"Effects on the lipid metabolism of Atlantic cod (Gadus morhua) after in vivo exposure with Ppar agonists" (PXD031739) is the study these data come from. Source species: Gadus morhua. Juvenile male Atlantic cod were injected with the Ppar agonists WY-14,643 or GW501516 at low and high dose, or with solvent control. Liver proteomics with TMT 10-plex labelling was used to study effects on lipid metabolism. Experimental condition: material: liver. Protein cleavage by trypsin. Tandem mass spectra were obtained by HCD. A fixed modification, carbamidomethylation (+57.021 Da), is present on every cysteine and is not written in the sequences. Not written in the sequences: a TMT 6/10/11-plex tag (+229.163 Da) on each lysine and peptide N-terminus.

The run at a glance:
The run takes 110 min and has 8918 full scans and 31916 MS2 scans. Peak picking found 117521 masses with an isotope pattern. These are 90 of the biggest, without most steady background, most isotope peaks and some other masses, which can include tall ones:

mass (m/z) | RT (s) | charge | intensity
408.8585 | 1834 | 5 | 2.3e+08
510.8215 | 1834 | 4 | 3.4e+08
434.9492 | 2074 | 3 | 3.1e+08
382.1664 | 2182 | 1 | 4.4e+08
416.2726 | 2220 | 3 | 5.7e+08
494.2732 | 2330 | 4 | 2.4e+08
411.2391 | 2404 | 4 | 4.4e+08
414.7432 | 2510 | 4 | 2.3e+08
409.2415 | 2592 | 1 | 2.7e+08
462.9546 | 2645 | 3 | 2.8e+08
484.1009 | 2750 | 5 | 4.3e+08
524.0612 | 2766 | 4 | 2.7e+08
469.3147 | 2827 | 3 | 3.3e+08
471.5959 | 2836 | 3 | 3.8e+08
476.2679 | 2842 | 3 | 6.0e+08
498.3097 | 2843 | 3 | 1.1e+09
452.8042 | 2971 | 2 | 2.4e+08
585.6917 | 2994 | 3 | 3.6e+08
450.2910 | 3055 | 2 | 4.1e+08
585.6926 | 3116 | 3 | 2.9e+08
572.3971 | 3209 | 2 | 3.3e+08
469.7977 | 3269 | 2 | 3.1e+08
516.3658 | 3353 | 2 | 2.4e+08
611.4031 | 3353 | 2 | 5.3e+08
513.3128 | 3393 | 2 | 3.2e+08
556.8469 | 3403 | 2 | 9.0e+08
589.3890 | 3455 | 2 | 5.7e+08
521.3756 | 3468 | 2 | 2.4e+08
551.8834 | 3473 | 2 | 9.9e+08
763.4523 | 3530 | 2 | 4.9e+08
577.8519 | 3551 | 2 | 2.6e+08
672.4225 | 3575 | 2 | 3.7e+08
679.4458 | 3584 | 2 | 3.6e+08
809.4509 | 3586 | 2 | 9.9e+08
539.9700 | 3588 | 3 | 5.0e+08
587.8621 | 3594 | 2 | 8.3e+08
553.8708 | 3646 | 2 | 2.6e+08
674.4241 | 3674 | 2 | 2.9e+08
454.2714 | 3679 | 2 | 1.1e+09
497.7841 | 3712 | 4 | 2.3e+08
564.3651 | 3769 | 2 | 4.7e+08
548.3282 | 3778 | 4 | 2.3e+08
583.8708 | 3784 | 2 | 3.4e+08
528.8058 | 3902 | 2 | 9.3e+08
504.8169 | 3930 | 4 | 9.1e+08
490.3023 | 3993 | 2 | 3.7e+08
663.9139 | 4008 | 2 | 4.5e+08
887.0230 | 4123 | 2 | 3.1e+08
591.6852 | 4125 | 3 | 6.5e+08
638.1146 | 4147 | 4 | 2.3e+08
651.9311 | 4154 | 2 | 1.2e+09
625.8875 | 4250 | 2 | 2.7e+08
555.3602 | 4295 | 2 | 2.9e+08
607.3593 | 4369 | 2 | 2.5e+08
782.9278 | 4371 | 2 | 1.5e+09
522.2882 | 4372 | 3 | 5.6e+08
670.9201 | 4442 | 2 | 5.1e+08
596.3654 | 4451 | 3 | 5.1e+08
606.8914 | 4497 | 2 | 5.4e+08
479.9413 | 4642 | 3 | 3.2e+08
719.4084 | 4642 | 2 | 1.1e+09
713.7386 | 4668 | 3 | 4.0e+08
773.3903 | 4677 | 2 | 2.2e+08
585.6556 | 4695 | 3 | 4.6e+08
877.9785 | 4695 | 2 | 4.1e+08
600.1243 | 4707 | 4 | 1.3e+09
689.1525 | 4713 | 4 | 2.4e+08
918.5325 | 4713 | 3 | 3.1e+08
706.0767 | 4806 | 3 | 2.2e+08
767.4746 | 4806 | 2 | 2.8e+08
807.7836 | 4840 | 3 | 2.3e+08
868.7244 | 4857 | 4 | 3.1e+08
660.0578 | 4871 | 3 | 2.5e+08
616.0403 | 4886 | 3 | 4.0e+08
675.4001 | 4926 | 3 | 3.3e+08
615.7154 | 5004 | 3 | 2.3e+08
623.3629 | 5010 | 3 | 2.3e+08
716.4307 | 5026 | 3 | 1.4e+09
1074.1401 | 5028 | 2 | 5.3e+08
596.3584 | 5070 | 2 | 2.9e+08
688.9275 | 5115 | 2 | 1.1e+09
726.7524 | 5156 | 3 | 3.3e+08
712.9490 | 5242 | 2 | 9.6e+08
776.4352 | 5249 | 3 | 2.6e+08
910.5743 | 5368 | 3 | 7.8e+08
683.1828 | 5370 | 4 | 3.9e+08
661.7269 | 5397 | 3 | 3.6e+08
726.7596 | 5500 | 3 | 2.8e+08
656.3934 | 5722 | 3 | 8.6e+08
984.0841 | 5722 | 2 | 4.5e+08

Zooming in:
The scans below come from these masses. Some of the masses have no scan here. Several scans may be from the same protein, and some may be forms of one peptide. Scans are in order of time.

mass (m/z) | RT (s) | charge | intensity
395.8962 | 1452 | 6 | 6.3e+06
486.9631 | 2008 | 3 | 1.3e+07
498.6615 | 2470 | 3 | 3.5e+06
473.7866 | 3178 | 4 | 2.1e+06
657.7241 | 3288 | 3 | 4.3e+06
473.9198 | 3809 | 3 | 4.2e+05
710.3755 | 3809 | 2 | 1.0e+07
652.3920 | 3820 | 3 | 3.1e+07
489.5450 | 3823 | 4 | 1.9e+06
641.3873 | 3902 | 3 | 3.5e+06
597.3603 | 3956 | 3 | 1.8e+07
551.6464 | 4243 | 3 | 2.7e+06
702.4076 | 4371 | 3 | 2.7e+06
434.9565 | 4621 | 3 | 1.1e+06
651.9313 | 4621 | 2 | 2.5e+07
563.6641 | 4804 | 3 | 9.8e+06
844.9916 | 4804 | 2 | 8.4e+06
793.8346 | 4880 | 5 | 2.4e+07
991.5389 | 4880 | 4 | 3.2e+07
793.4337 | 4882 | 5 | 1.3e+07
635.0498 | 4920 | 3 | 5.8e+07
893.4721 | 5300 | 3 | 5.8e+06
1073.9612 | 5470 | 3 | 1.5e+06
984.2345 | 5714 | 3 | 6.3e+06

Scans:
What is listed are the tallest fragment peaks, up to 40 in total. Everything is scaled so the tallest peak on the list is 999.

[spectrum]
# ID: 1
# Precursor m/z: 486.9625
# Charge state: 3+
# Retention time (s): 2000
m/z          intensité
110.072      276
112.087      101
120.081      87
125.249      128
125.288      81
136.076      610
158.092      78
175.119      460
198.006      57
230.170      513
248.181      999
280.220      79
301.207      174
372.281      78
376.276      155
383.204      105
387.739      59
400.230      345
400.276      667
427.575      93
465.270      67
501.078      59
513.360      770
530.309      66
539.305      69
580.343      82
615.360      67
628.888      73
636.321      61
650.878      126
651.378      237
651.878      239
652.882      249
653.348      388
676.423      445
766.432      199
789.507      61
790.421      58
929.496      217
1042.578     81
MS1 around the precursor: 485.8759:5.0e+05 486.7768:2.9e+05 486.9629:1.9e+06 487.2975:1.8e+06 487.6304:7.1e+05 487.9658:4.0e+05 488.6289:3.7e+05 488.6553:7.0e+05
Peak labels: y1 at 175.119, y3 at 400.230, y8 2+ at 530.309, b1 at 301.207, b2 at 400.276, b3 at 513.360, b4 at 676.423, b5 at 789.507, y1-NH3 at 158.092, y3-NH3 at 383.204, y4-NH3 at 539.305, y5-NH3 at 653.348, y6-NH3 at 766.432, y7-NH3 at 929.496, y8-NH3 at 1042.578, a2 at 372.281, imm(R-NH3) at 112.087, imm(Y) at 136.076, intact tag at 230.170
Candidates:
* AVIYINRPQR, probability 0.99

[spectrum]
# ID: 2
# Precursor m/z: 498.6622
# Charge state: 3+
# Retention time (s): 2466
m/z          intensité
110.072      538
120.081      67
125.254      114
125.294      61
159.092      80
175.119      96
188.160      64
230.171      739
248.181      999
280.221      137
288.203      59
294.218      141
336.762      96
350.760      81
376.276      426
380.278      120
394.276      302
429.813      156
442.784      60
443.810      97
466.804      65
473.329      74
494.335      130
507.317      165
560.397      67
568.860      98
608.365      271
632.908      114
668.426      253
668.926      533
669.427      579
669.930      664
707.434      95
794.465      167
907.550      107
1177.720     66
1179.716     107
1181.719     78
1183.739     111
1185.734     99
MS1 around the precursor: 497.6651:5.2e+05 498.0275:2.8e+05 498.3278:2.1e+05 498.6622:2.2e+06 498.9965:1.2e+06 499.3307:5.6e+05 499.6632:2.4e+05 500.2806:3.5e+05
Peak labels: y1 at 376.276, y2 at 507.317, y3 at 608.365, y4 at 707.434, y5 at 794.465, y6 at 907.550, b1 2+ at 294.218, b2 2+ at 350.760, b3 2+ at 394.276, b4 2+ at 443.810, b5 2+ at 494.335, intact tag at 230.171
Candidates:
* KLSVTMK, probability 0.99

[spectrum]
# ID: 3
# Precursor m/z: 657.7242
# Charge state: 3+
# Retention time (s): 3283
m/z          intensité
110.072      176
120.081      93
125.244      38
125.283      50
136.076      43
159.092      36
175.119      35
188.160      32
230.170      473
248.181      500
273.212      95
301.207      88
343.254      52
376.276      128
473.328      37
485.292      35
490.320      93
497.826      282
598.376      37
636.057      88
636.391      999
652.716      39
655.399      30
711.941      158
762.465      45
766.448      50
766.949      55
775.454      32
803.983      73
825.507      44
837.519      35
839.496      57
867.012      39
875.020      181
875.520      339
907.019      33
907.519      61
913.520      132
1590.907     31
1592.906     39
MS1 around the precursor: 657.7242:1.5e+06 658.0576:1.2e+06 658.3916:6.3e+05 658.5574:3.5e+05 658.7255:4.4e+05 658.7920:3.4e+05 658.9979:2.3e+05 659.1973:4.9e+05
Peak labels: y1 at 376.276, y2 at 490.320, y4 2+ at 497.826, y7 2+ at 655.399, y8 2+ at 711.941, y9 2+ at 762.465, b1 at 301.207, b3-CH4SO at 485.292, b4-CH4SO at 598.376, b7-CH4SO at 913.520, a1 at 273.212, p-CH4SO 3+ at 636.391, imm(F) at 120.081, intact tag at 230.170
Candidates:
* AM[+15.9949]TLSLDKFNK, probability 0.99

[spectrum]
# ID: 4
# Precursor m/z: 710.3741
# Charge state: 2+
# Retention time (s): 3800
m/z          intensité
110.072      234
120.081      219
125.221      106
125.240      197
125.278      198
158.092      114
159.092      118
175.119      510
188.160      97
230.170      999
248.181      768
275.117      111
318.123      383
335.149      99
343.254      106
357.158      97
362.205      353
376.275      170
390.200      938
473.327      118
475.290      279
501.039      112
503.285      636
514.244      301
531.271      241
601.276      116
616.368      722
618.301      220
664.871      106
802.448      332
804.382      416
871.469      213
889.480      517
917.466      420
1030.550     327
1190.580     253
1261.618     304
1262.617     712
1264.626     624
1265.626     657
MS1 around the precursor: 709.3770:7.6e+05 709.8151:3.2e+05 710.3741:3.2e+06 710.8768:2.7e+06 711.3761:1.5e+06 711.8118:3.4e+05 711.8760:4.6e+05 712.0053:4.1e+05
Peak labels: y1 at 175.119, y2 at 335.149, y4 at 531.271, y5 at 618.301, y6 at 804.382, y7 at 917.466, y8 at 1030.550, b1 at 390.200, b2 at 503.285, b3 at 616.368, b4 at 802.448, b5 at 889.480, y1-NH3 at 158.092, y2-NH3 at 318.123, y4-NH3 at 514.244, y5-NH3 at 601.276, b5-H2O at 871.469, a1 at 362.205, a2 at 475.290, int PVC at 357.158, imm(W) at 159.092, intact tag at 230.170
Candidates:
* CIIWSPVCR, probability 0.99

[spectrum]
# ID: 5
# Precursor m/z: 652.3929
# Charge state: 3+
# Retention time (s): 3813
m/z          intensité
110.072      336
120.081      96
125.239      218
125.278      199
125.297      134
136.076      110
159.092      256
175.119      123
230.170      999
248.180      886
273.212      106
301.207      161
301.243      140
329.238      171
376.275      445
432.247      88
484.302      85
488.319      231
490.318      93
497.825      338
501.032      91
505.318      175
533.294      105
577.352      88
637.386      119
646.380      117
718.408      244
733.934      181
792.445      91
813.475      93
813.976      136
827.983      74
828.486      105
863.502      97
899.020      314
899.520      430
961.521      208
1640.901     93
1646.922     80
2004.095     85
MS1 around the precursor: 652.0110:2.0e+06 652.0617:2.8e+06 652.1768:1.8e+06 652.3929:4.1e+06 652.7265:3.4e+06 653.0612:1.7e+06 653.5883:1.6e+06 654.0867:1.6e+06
Relative to scan 3, the neutral mass is about 15.99 Da lighter. Shared peaks include scan 3's b1, y1, y2 and y4 2+.
Peak labels: y1 at 376.275, y2 at 490.318, y3 at 637.386, y4 2+ at 497.825, y10 2+ at 827.983, b1 at 301.207, b2 at 432.247, b3 at 533.294, b4 at 646.380, b7 at 961.521, b6-H2O at 828.486, a1 at 273.212, imm(F) at 120.081, intact tag at 230.170
Candidates:
* AMTLSLDKFNK, probability 0.99

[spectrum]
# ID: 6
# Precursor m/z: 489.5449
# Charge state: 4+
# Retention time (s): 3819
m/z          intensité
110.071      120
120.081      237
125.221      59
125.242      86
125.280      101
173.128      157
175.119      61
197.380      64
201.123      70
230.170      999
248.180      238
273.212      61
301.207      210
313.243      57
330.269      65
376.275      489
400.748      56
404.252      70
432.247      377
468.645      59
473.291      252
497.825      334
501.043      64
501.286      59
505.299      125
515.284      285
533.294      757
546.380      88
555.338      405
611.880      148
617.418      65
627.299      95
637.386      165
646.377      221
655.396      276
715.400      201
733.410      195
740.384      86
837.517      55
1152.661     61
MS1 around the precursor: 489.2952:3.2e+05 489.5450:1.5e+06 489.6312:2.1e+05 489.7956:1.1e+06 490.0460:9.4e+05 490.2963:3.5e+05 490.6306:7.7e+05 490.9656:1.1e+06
The same neutral mass as scan 5, at another charge and at about the same time. The peaks in common include that scan's b1, b2, b3, b4, y1, y3 and y4 2+.
Peak labels: y1 at 376.275, y3 at 637.386, y4 2+ at 497.825, y5 2+ at 555.338, y6 2+ at 611.880, y7 2+ at 655.396, b1 at 301.207, b2 at 432.247, b3 at 533.294, b4 at 646.377, b5 at 733.410, y2-NH3 at 473.291, b3-H2O at 515.284, b5-H2O at 715.400, a1 at 273.212, a2 at 404.252, a3 at 505.299, int LS-CO at 173.128, int LS at 201.123, imm(F) at 120.081, intact tag at 230.170
Candidates:
* AMTLSLDKFNK, probability 0.99

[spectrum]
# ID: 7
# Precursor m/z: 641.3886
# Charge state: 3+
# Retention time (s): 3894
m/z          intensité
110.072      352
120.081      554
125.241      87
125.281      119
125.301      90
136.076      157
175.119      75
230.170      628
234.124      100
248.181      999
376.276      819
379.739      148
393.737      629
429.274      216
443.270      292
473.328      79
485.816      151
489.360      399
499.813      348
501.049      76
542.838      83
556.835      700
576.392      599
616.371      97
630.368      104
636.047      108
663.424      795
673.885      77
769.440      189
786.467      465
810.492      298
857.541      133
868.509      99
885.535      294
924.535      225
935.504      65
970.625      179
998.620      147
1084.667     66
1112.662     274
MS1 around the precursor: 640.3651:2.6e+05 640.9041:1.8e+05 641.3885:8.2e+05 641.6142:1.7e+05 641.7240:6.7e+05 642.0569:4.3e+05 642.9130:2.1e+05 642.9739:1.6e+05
Peak labels: y1 at 376.276, y2 at 489.360, y3 at 576.392, y4 at 663.424, y5 at 810.492, y6 at 924.535, b5 at 786.467, b5 2+ at 393.737, b6 at 885.535, b6 2+ at 443.270, b7 at 998.620, b7 2+ at 499.813, b8 at 1112.662, b8 2+ at 556.835, b9 2+ at 630.368, b10 2+ at 673.885, b5-NH3 at 769.440, b6-NH3 at 868.509, a6 at 857.541, a7 at 970.625, a8 at 1084.667, imm(F) at 120.081, intact tag at 230.170
Candidates:
* RLTGEVLNFSSLK, probability 0.99

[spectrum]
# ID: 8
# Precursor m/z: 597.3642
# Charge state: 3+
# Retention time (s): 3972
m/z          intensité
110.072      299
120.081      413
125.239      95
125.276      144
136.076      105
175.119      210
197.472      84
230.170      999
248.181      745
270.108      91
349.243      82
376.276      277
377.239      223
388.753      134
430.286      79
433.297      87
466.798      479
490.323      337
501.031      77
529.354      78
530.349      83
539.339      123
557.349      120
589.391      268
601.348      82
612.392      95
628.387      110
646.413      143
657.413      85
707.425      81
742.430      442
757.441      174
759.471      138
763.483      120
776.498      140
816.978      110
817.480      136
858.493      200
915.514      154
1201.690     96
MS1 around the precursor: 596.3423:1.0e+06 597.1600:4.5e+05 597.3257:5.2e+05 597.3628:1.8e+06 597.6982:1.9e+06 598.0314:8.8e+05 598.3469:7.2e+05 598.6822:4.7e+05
Peak labels: y1 at 175.119, y4 at 776.498, y4 2+ at 388.753, y6 2+ at 466.798, y9 at 1201.690, y9 2+ at 601.348, y11 2+ at 707.425, b1 at 377.239, b2 at 490.323, b3 at 589.391, b4 at 646.413, b6 at 858.493, b7 at 915.514, y4-NH3 at 759.471, a1 at 349.243, int GPD at 270.108, imm(F) at 120.081, intact tag at 230.170
Candidates:
* FLVGPDGVPFKR, probability 0.99

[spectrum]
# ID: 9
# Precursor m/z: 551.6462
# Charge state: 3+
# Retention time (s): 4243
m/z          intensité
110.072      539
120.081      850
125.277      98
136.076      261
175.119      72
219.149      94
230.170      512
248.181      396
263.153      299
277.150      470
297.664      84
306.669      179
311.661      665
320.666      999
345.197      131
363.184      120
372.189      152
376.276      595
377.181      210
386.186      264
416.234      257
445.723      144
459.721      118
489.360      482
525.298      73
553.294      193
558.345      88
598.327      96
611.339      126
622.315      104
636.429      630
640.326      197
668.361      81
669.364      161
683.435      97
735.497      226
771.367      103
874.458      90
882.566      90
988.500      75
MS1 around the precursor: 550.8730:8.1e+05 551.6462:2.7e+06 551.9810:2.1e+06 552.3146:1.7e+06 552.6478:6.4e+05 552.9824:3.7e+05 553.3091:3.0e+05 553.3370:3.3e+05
Peak labels: y1 at 376.276, y2 at 489.360, y3 at 636.429, y4 at 735.497, y5 at 882.566, b1 at 345.197, b2 at 416.234, b3 at 553.294, b3 2+ at 277.150, b4 at 640.326, b4 2+ at 320.666, b5 at 771.367, b5 2+ at 386.186, b6 2+ at 459.721, b4-H2O at 622.315, b4-H2O 2+ at 311.661, b5-H2O 2+ at 377.181, a3 at 525.298, imm(H) at 110.072, imm(F) at 120.081, intact tag at 230.170
Candidates:
* DAHSMFVFLK, probability 0.99

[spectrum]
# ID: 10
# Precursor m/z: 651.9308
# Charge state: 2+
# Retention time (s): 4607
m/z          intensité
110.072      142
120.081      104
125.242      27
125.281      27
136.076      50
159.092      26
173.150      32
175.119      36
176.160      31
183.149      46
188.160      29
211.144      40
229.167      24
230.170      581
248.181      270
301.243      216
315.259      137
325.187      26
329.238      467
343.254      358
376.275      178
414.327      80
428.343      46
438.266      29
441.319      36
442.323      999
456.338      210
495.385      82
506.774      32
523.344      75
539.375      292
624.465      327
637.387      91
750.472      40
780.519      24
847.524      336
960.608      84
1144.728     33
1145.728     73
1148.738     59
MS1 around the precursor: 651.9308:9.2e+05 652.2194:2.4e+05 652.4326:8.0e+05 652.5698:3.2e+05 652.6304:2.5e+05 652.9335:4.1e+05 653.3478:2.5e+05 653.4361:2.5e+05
Peak labels: y1 at 376.275, y2 at 523.344, y3 at 637.387, y4 at 750.472, y5 at 847.524, y6 at 960.608, b1 at 343.254, b2 at 456.338, b5 at 780.519, a1 at 315.259, a2 at 428.343, int PLN at 325.187, imm(F) at 120.081, intact tag at 230.170
Candidates:
* LLPLNFK, probability 0.99

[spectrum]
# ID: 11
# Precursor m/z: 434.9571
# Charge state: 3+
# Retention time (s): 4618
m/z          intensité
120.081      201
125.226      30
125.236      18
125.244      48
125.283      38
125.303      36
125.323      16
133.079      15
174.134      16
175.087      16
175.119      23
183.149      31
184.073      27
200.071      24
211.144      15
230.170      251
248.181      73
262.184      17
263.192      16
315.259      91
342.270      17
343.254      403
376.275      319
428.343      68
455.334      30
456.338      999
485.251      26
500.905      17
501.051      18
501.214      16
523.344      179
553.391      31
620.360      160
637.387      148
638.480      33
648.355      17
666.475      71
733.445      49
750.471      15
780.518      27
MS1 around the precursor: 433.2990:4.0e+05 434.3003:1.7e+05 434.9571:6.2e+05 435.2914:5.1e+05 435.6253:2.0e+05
The same neutral mass as scan 10, at another charge and at about the same time. The peaks in common include scan 10's b1, b2, b5, y1, y2, y3 and y4.
Peak labels: y1 at 376.275, y2 at 523.344, y3 at 637.387, y4 at 750.471, b1 at 343.254, b2 at 456.338, b3 at 553.391, b4 at 666.475, b5 at 780.518, y3-NH3 at 620.360, y4-NH3 at 733.445, a1 at 315.259, a2 at 428.343, a4 at 638.480, int LP-CO at 183.149, int LP at 211.144, imm(F) at 120.081, intact tag at 230.170
Candidates:
* LLPLNFK, probability 0.99

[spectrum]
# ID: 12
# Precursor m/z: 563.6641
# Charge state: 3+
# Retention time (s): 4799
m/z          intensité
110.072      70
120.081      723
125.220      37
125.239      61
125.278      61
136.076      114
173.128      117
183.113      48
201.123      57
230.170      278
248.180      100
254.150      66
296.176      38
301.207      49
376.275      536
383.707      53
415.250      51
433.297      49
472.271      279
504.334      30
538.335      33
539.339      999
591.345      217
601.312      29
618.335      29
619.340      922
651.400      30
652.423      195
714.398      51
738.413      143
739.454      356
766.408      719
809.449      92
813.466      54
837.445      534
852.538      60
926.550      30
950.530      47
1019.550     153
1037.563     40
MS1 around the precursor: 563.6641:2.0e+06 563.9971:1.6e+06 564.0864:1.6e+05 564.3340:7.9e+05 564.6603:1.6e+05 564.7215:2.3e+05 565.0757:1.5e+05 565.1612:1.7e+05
Peak labels: y1 at 376.275, y2 at 539.339, y3 at 652.423, y4 at 739.454, y5 at 852.538, b1 at 301.207, b2 at 415.250, b3 at 472.271, b4 at 619.340, b5 at 766.408, b6 at 837.445, b7 at 950.530, b8 at 1037.563, b8-H2O at 1019.550, a4 at 591.345, a5 at 738.413, a6 at 809.449, int LS-CO at 173.128, int LS-H2O at 183.113, int LS at 201.123, imm(F) at 120.081, imm(Y) at 136.076, intact tag at 230.170
Candidates:
* ANGFFALSLYK, probability 0.99

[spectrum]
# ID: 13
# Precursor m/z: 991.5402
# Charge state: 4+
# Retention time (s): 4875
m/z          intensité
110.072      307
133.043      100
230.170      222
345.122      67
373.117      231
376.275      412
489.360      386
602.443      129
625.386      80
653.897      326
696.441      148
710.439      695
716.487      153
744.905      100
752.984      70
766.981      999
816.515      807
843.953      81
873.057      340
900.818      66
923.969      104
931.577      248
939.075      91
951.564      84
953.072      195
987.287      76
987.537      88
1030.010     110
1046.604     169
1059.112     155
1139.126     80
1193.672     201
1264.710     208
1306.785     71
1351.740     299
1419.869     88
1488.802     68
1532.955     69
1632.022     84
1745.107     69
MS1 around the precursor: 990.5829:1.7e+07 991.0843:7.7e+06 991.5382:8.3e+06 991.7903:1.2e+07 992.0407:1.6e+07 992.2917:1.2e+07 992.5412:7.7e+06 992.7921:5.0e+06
Peak labels: y1 at 376.275, y2 at 489.360, y3 at 602.443, y4 at 716.487, y6 at 931.577, y7 at 1046.604, y8 at 1193.672, y9 at 1264.710, y10 at 1351.740, y11 at 1488.802, y11 2+ at 744.905, y13 2+ at 843.953, y14 2+ at 923.969, y16 2+ at 1030.010, b9 2+ at 625.386, b10 at 1306.785, b10 2+ at 653.897, b11 at 1419.869, b11 2+ at 710.439, b12 at 1532.955, b12 2+ at 766.981, b13 at 1632.022, b13 2+ at 816.515, b14 at 1745.107, b14 2+ at 873.057, b15 2+ at 953.072, b17 2+ at 1059.112, b18 2+ at 1139.126, b6-NH3 at 951.564, p-NH3 4+ at 987.287, int CPD at 373.117, imm(H) at 110.072, imm(C(cam)) at 133.043, intact tag at 230.170, p-NH3 4+ iso1 at 987.537
Candidates:
* CLIRPVPALGLLVICPDCPTHSAFDNTNILK, probability 0.99

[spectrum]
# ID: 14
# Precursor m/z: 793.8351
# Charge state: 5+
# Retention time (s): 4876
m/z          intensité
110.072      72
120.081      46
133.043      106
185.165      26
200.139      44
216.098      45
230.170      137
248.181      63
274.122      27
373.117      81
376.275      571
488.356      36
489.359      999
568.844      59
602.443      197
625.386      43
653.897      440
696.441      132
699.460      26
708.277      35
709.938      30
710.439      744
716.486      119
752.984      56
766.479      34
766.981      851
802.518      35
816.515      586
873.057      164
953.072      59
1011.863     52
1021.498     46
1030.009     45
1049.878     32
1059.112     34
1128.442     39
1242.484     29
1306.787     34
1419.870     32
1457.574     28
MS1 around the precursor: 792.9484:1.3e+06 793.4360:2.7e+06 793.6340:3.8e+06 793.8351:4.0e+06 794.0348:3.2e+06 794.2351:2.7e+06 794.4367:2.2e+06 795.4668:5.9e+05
Peak labels: y1 at 376.275, y2 at 489.359, y3 at 602.443, y4 at 716.486, y16 2+ at 1030.009, b8 2+ at 568.844, b9 2+ at 625.386, b10 at 1306.787, b10 2+ at 653.897, b11 at 1419.870, b11 2+ at 710.439, b12 2+ at 766.981, b13 2+ at 816.515, b14 2+ at 873.057, b15 2+ at 953.072, b17 2+ at 1059.112, y4-NH3 at 699.460, y16-NH3 2+ at 1021.498, int NT at 216.098, int IC at 274.122, int CPD at 373.117, int PDCPTH at 708.277, imm(H) at 110.072, imm(F) at 120.081, imm(C(cam)) at 133.043, intact tag at 230.170
Candidates:
* CLIRPVPALGLLVICPDCPTHSAFDNTNILK at M+2, probability 0.90

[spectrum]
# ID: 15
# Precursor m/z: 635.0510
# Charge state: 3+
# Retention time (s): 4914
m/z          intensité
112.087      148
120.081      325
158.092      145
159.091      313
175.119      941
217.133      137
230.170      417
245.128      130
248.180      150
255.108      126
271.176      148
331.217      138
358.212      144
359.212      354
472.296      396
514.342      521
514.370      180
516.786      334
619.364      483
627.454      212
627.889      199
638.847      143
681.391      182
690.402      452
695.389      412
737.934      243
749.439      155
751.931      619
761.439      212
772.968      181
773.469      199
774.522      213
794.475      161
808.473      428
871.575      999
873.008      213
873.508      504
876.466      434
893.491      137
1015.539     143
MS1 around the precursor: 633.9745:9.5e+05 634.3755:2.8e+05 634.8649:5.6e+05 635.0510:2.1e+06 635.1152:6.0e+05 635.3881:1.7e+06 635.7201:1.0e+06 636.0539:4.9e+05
Peak labels: y1 at 175.119, y4 at 514.370, y5 at 627.454, y6 at 774.522, y7 at 871.575, y8 2+ at 514.342, y13 2+ at 772.968, b1 at 359.212, b2 at 472.296, b3 at 619.364, b4 at 690.402, b5 at 761.439, b6 at 876.466, b7 2+ at 516.786, b9 2+ at 638.847, b10 2+ at 695.389, b11 2+ at 751.931, b12 2+ at 808.473, y1-NH3 at 158.092, y2-NH3 at 271.176, b7-NH3 at 1015.539, a1 at 331.217, int PF-CO at 217.133, int PF at 245.128, int PFL at 358.212, imm(R-NH3) at 112.087, imm(F) at 120.081, intact tag at 230.170, y13 2+ iso1 at 773.469
Candidates:
* ELFAADRPFLLLIR, probability 0.99

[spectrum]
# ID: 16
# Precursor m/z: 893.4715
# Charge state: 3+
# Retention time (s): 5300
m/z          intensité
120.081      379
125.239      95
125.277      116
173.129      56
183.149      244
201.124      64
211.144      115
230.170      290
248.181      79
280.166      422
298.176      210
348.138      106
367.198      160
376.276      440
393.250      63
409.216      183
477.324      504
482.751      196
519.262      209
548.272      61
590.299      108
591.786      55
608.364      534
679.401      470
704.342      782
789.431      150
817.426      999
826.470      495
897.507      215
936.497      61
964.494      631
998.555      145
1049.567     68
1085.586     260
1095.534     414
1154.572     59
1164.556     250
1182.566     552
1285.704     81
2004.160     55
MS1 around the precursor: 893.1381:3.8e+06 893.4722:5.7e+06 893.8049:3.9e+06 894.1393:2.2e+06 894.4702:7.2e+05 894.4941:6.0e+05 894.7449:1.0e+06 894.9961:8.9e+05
Peak labels: y1 at 376.276, y2 at 477.324, y3 at 608.364, y4 at 679.401, y5 at 826.470, y6 at 897.507, y7 at 998.555, y8 at 1085.586, y10 at 1285.704, b3 at 519.262, b4 at 590.299, b5 at 704.342, b6 at 817.426, b7 at 964.494, b8 at 1095.534, b9 at 1182.566, b9-H2O at 1164.556, a6 at 789.431, a7 at 936.497, a9 at 1154.572, int IS-CO at 173.129, int PI-CO at 183.149, int IS at 201.124, int PI at 211.144, int SPI-H2O at 280.166, int SPI at 298.176, imm(F) at 120.081, intact tag at 230.170
Candidates:
* SSDANIFMSPISISTAFAMTK at M+1, probability 0.99

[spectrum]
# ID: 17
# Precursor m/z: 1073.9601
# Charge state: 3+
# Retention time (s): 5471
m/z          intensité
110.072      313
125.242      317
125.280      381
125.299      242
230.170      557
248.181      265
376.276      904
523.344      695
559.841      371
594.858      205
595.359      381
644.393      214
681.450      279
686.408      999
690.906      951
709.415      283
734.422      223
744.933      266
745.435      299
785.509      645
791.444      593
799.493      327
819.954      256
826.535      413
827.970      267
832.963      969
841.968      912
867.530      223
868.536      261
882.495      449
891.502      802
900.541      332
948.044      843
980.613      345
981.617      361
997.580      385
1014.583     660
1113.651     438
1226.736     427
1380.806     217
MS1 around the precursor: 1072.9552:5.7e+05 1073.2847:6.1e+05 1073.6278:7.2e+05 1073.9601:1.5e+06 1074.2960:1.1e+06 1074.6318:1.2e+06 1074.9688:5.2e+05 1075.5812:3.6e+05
Peak labels: y1 at 376.276, y2 at 523.344, y3 at 686.408, y4 at 799.493, y5 at 900.541, y6 at 1014.583, y7 at 1113.651, y8 at 1226.736, b5 at 826.535, b11 at 1380.806, b11 2+ at 690.906, b12 2+ at 734.422, b13 2+ at 791.444, b14 2+ at 841.968, b15 2+ at 891.502, b16 2+ at 948.044, b17 2+ at 997.580, b14-H2O 2+ at 832.963, b15-H2O 2+ at 882.495, intact tag at 230.170
Candidates:
* IRDVLPTGALDSNTVLVLVNTIYFK, probability 0.99

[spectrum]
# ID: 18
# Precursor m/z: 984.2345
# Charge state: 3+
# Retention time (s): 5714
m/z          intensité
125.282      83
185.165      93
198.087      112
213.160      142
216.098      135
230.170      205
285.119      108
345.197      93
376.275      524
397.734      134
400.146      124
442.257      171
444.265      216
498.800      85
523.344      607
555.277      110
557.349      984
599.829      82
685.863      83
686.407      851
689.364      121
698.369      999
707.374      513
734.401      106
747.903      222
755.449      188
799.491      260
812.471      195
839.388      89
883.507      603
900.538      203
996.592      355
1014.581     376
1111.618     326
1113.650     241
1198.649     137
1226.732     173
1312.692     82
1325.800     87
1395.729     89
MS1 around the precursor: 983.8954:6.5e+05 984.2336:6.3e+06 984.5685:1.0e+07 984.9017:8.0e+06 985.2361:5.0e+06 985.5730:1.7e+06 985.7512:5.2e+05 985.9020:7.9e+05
Against scan 17, the neutral mass is about 269.18 Da lighter. Shared peaks include scan 17's y1, y2, y3, y4, y5, y6, y7 and y8. Moved by the same mass: that scan's b5 to 557.349 (b3 here), b11 to 1111.618 (b9 here).
Peak labels: y1 at 376.275, y2 at 523.344, y3 at 686.407, y4 at 799.491, y5 at 900.538, y6 at 1014.581, y7 at 1113.650, y8 at 1226.732, y9 at 1325.800, b1 at 345.197, b2 at 444.265, b3 at 557.349, b5 at 755.449, b6 at 812.471, b7 at 883.507, b8 at 996.592, b9 at 1111.618, b10 at 1198.649, b11 at 1312.692, y5-NH3 2+ at 442.257, b12-H2O at 1395.729, int VL-CO at 185.165, int NT-H2O at 198.087, int VL at 213.160, int NT at 216.098, int PTGALD at 555.277, intact tag at 230.170
Candidates:
* DVLPTGALDSNTVLVLVNTIYFK, probability 0.99

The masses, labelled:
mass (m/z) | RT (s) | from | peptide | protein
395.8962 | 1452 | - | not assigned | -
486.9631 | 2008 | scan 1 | AVIYINRPQR | fetub
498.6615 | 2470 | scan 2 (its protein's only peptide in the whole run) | KLSVTMK | Caveolae associated protein 2b (A0A8C4YUF4) (rests on one peptide)
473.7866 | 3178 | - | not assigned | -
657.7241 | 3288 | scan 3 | AM[+15.9949]TLSLDKFNK | fetub
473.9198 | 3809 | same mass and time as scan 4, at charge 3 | CIIWSPVCR | Glutathione peroxidase 1 (A0A8C4Z6S2)
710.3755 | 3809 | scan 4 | CIIWSPVCR | Glutathione peroxidase 1 (A0A8C4Z6S2)
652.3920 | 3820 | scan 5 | AMTLSLDKFNK | fetub
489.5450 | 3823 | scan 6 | AMTLSLDKFNK | fetub
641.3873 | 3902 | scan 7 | RLTGEVLNFSSLK | Glutathione peroxidase 1 (A0A8C4Z6S2)
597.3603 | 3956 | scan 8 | FLVGPDGVPFKR | Glutathione peroxidase 1 (A0A8C4Z6S2)
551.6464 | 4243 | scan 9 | DAHSMFVFLK | Glutathione peroxidase 1 (A0A8C4Z6S2)
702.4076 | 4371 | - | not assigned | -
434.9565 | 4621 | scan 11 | LLPLNFK | serpinc1
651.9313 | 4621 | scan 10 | LLPLNFK | serpinc1
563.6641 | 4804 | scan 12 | ANGFFALSLYK | serpinc1
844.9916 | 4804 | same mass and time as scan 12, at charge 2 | ANGFFALSLYK | serpinc1
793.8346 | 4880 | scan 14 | CLIRPVPALGLLVICPDCPTHSAFDNTNILK at M+2 | fetub
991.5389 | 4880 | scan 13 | CLIRPVPALGLLVICPDCPTHSAFDNTNILK | fetub
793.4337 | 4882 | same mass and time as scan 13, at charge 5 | CLIRPVPALGLLVICPDCPTHSAFDNTNILK | fetub
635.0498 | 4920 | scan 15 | ELFAADRPFLLLIR | serpinc1
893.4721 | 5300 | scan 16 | SSDANIFMSPISISTAFAMTK at M+1 | serpinc1
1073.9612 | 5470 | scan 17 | IRDVLPTGALDSNTVLVLVNTIYFK | serpinc1
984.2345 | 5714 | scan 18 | DVLPTGALDSNTVLVLVNTIYFK | serpinc1

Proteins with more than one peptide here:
- Scans 1, 3, 5, 6, 13 and 14: 3 peptides of Cystatin fetuin-B-type domain-containing protein (fetub, A0A8C5CSQ7). These scans cover residues 116-125 and 134-175 of its 488 residues.
- Scans 4, 7, 8 and 9: 4 peptides of Glutathione peroxidase 1 (A0A8C4Z6S2). These scans cover residues 12-24, 96-105, 124-132 and 142-153 of its 175 residues.
- Scans 10, 11, 12, 15, 16, 17 and 18: 6 peptides of Serpin peptidase inhibitor, clade C (antithrombin), member 1 (serpinc1, A0A8C4YVJ7). These scans cover residues 74-84, 91-111, 190-196, 218-242 and 419-432 of its 449 residues.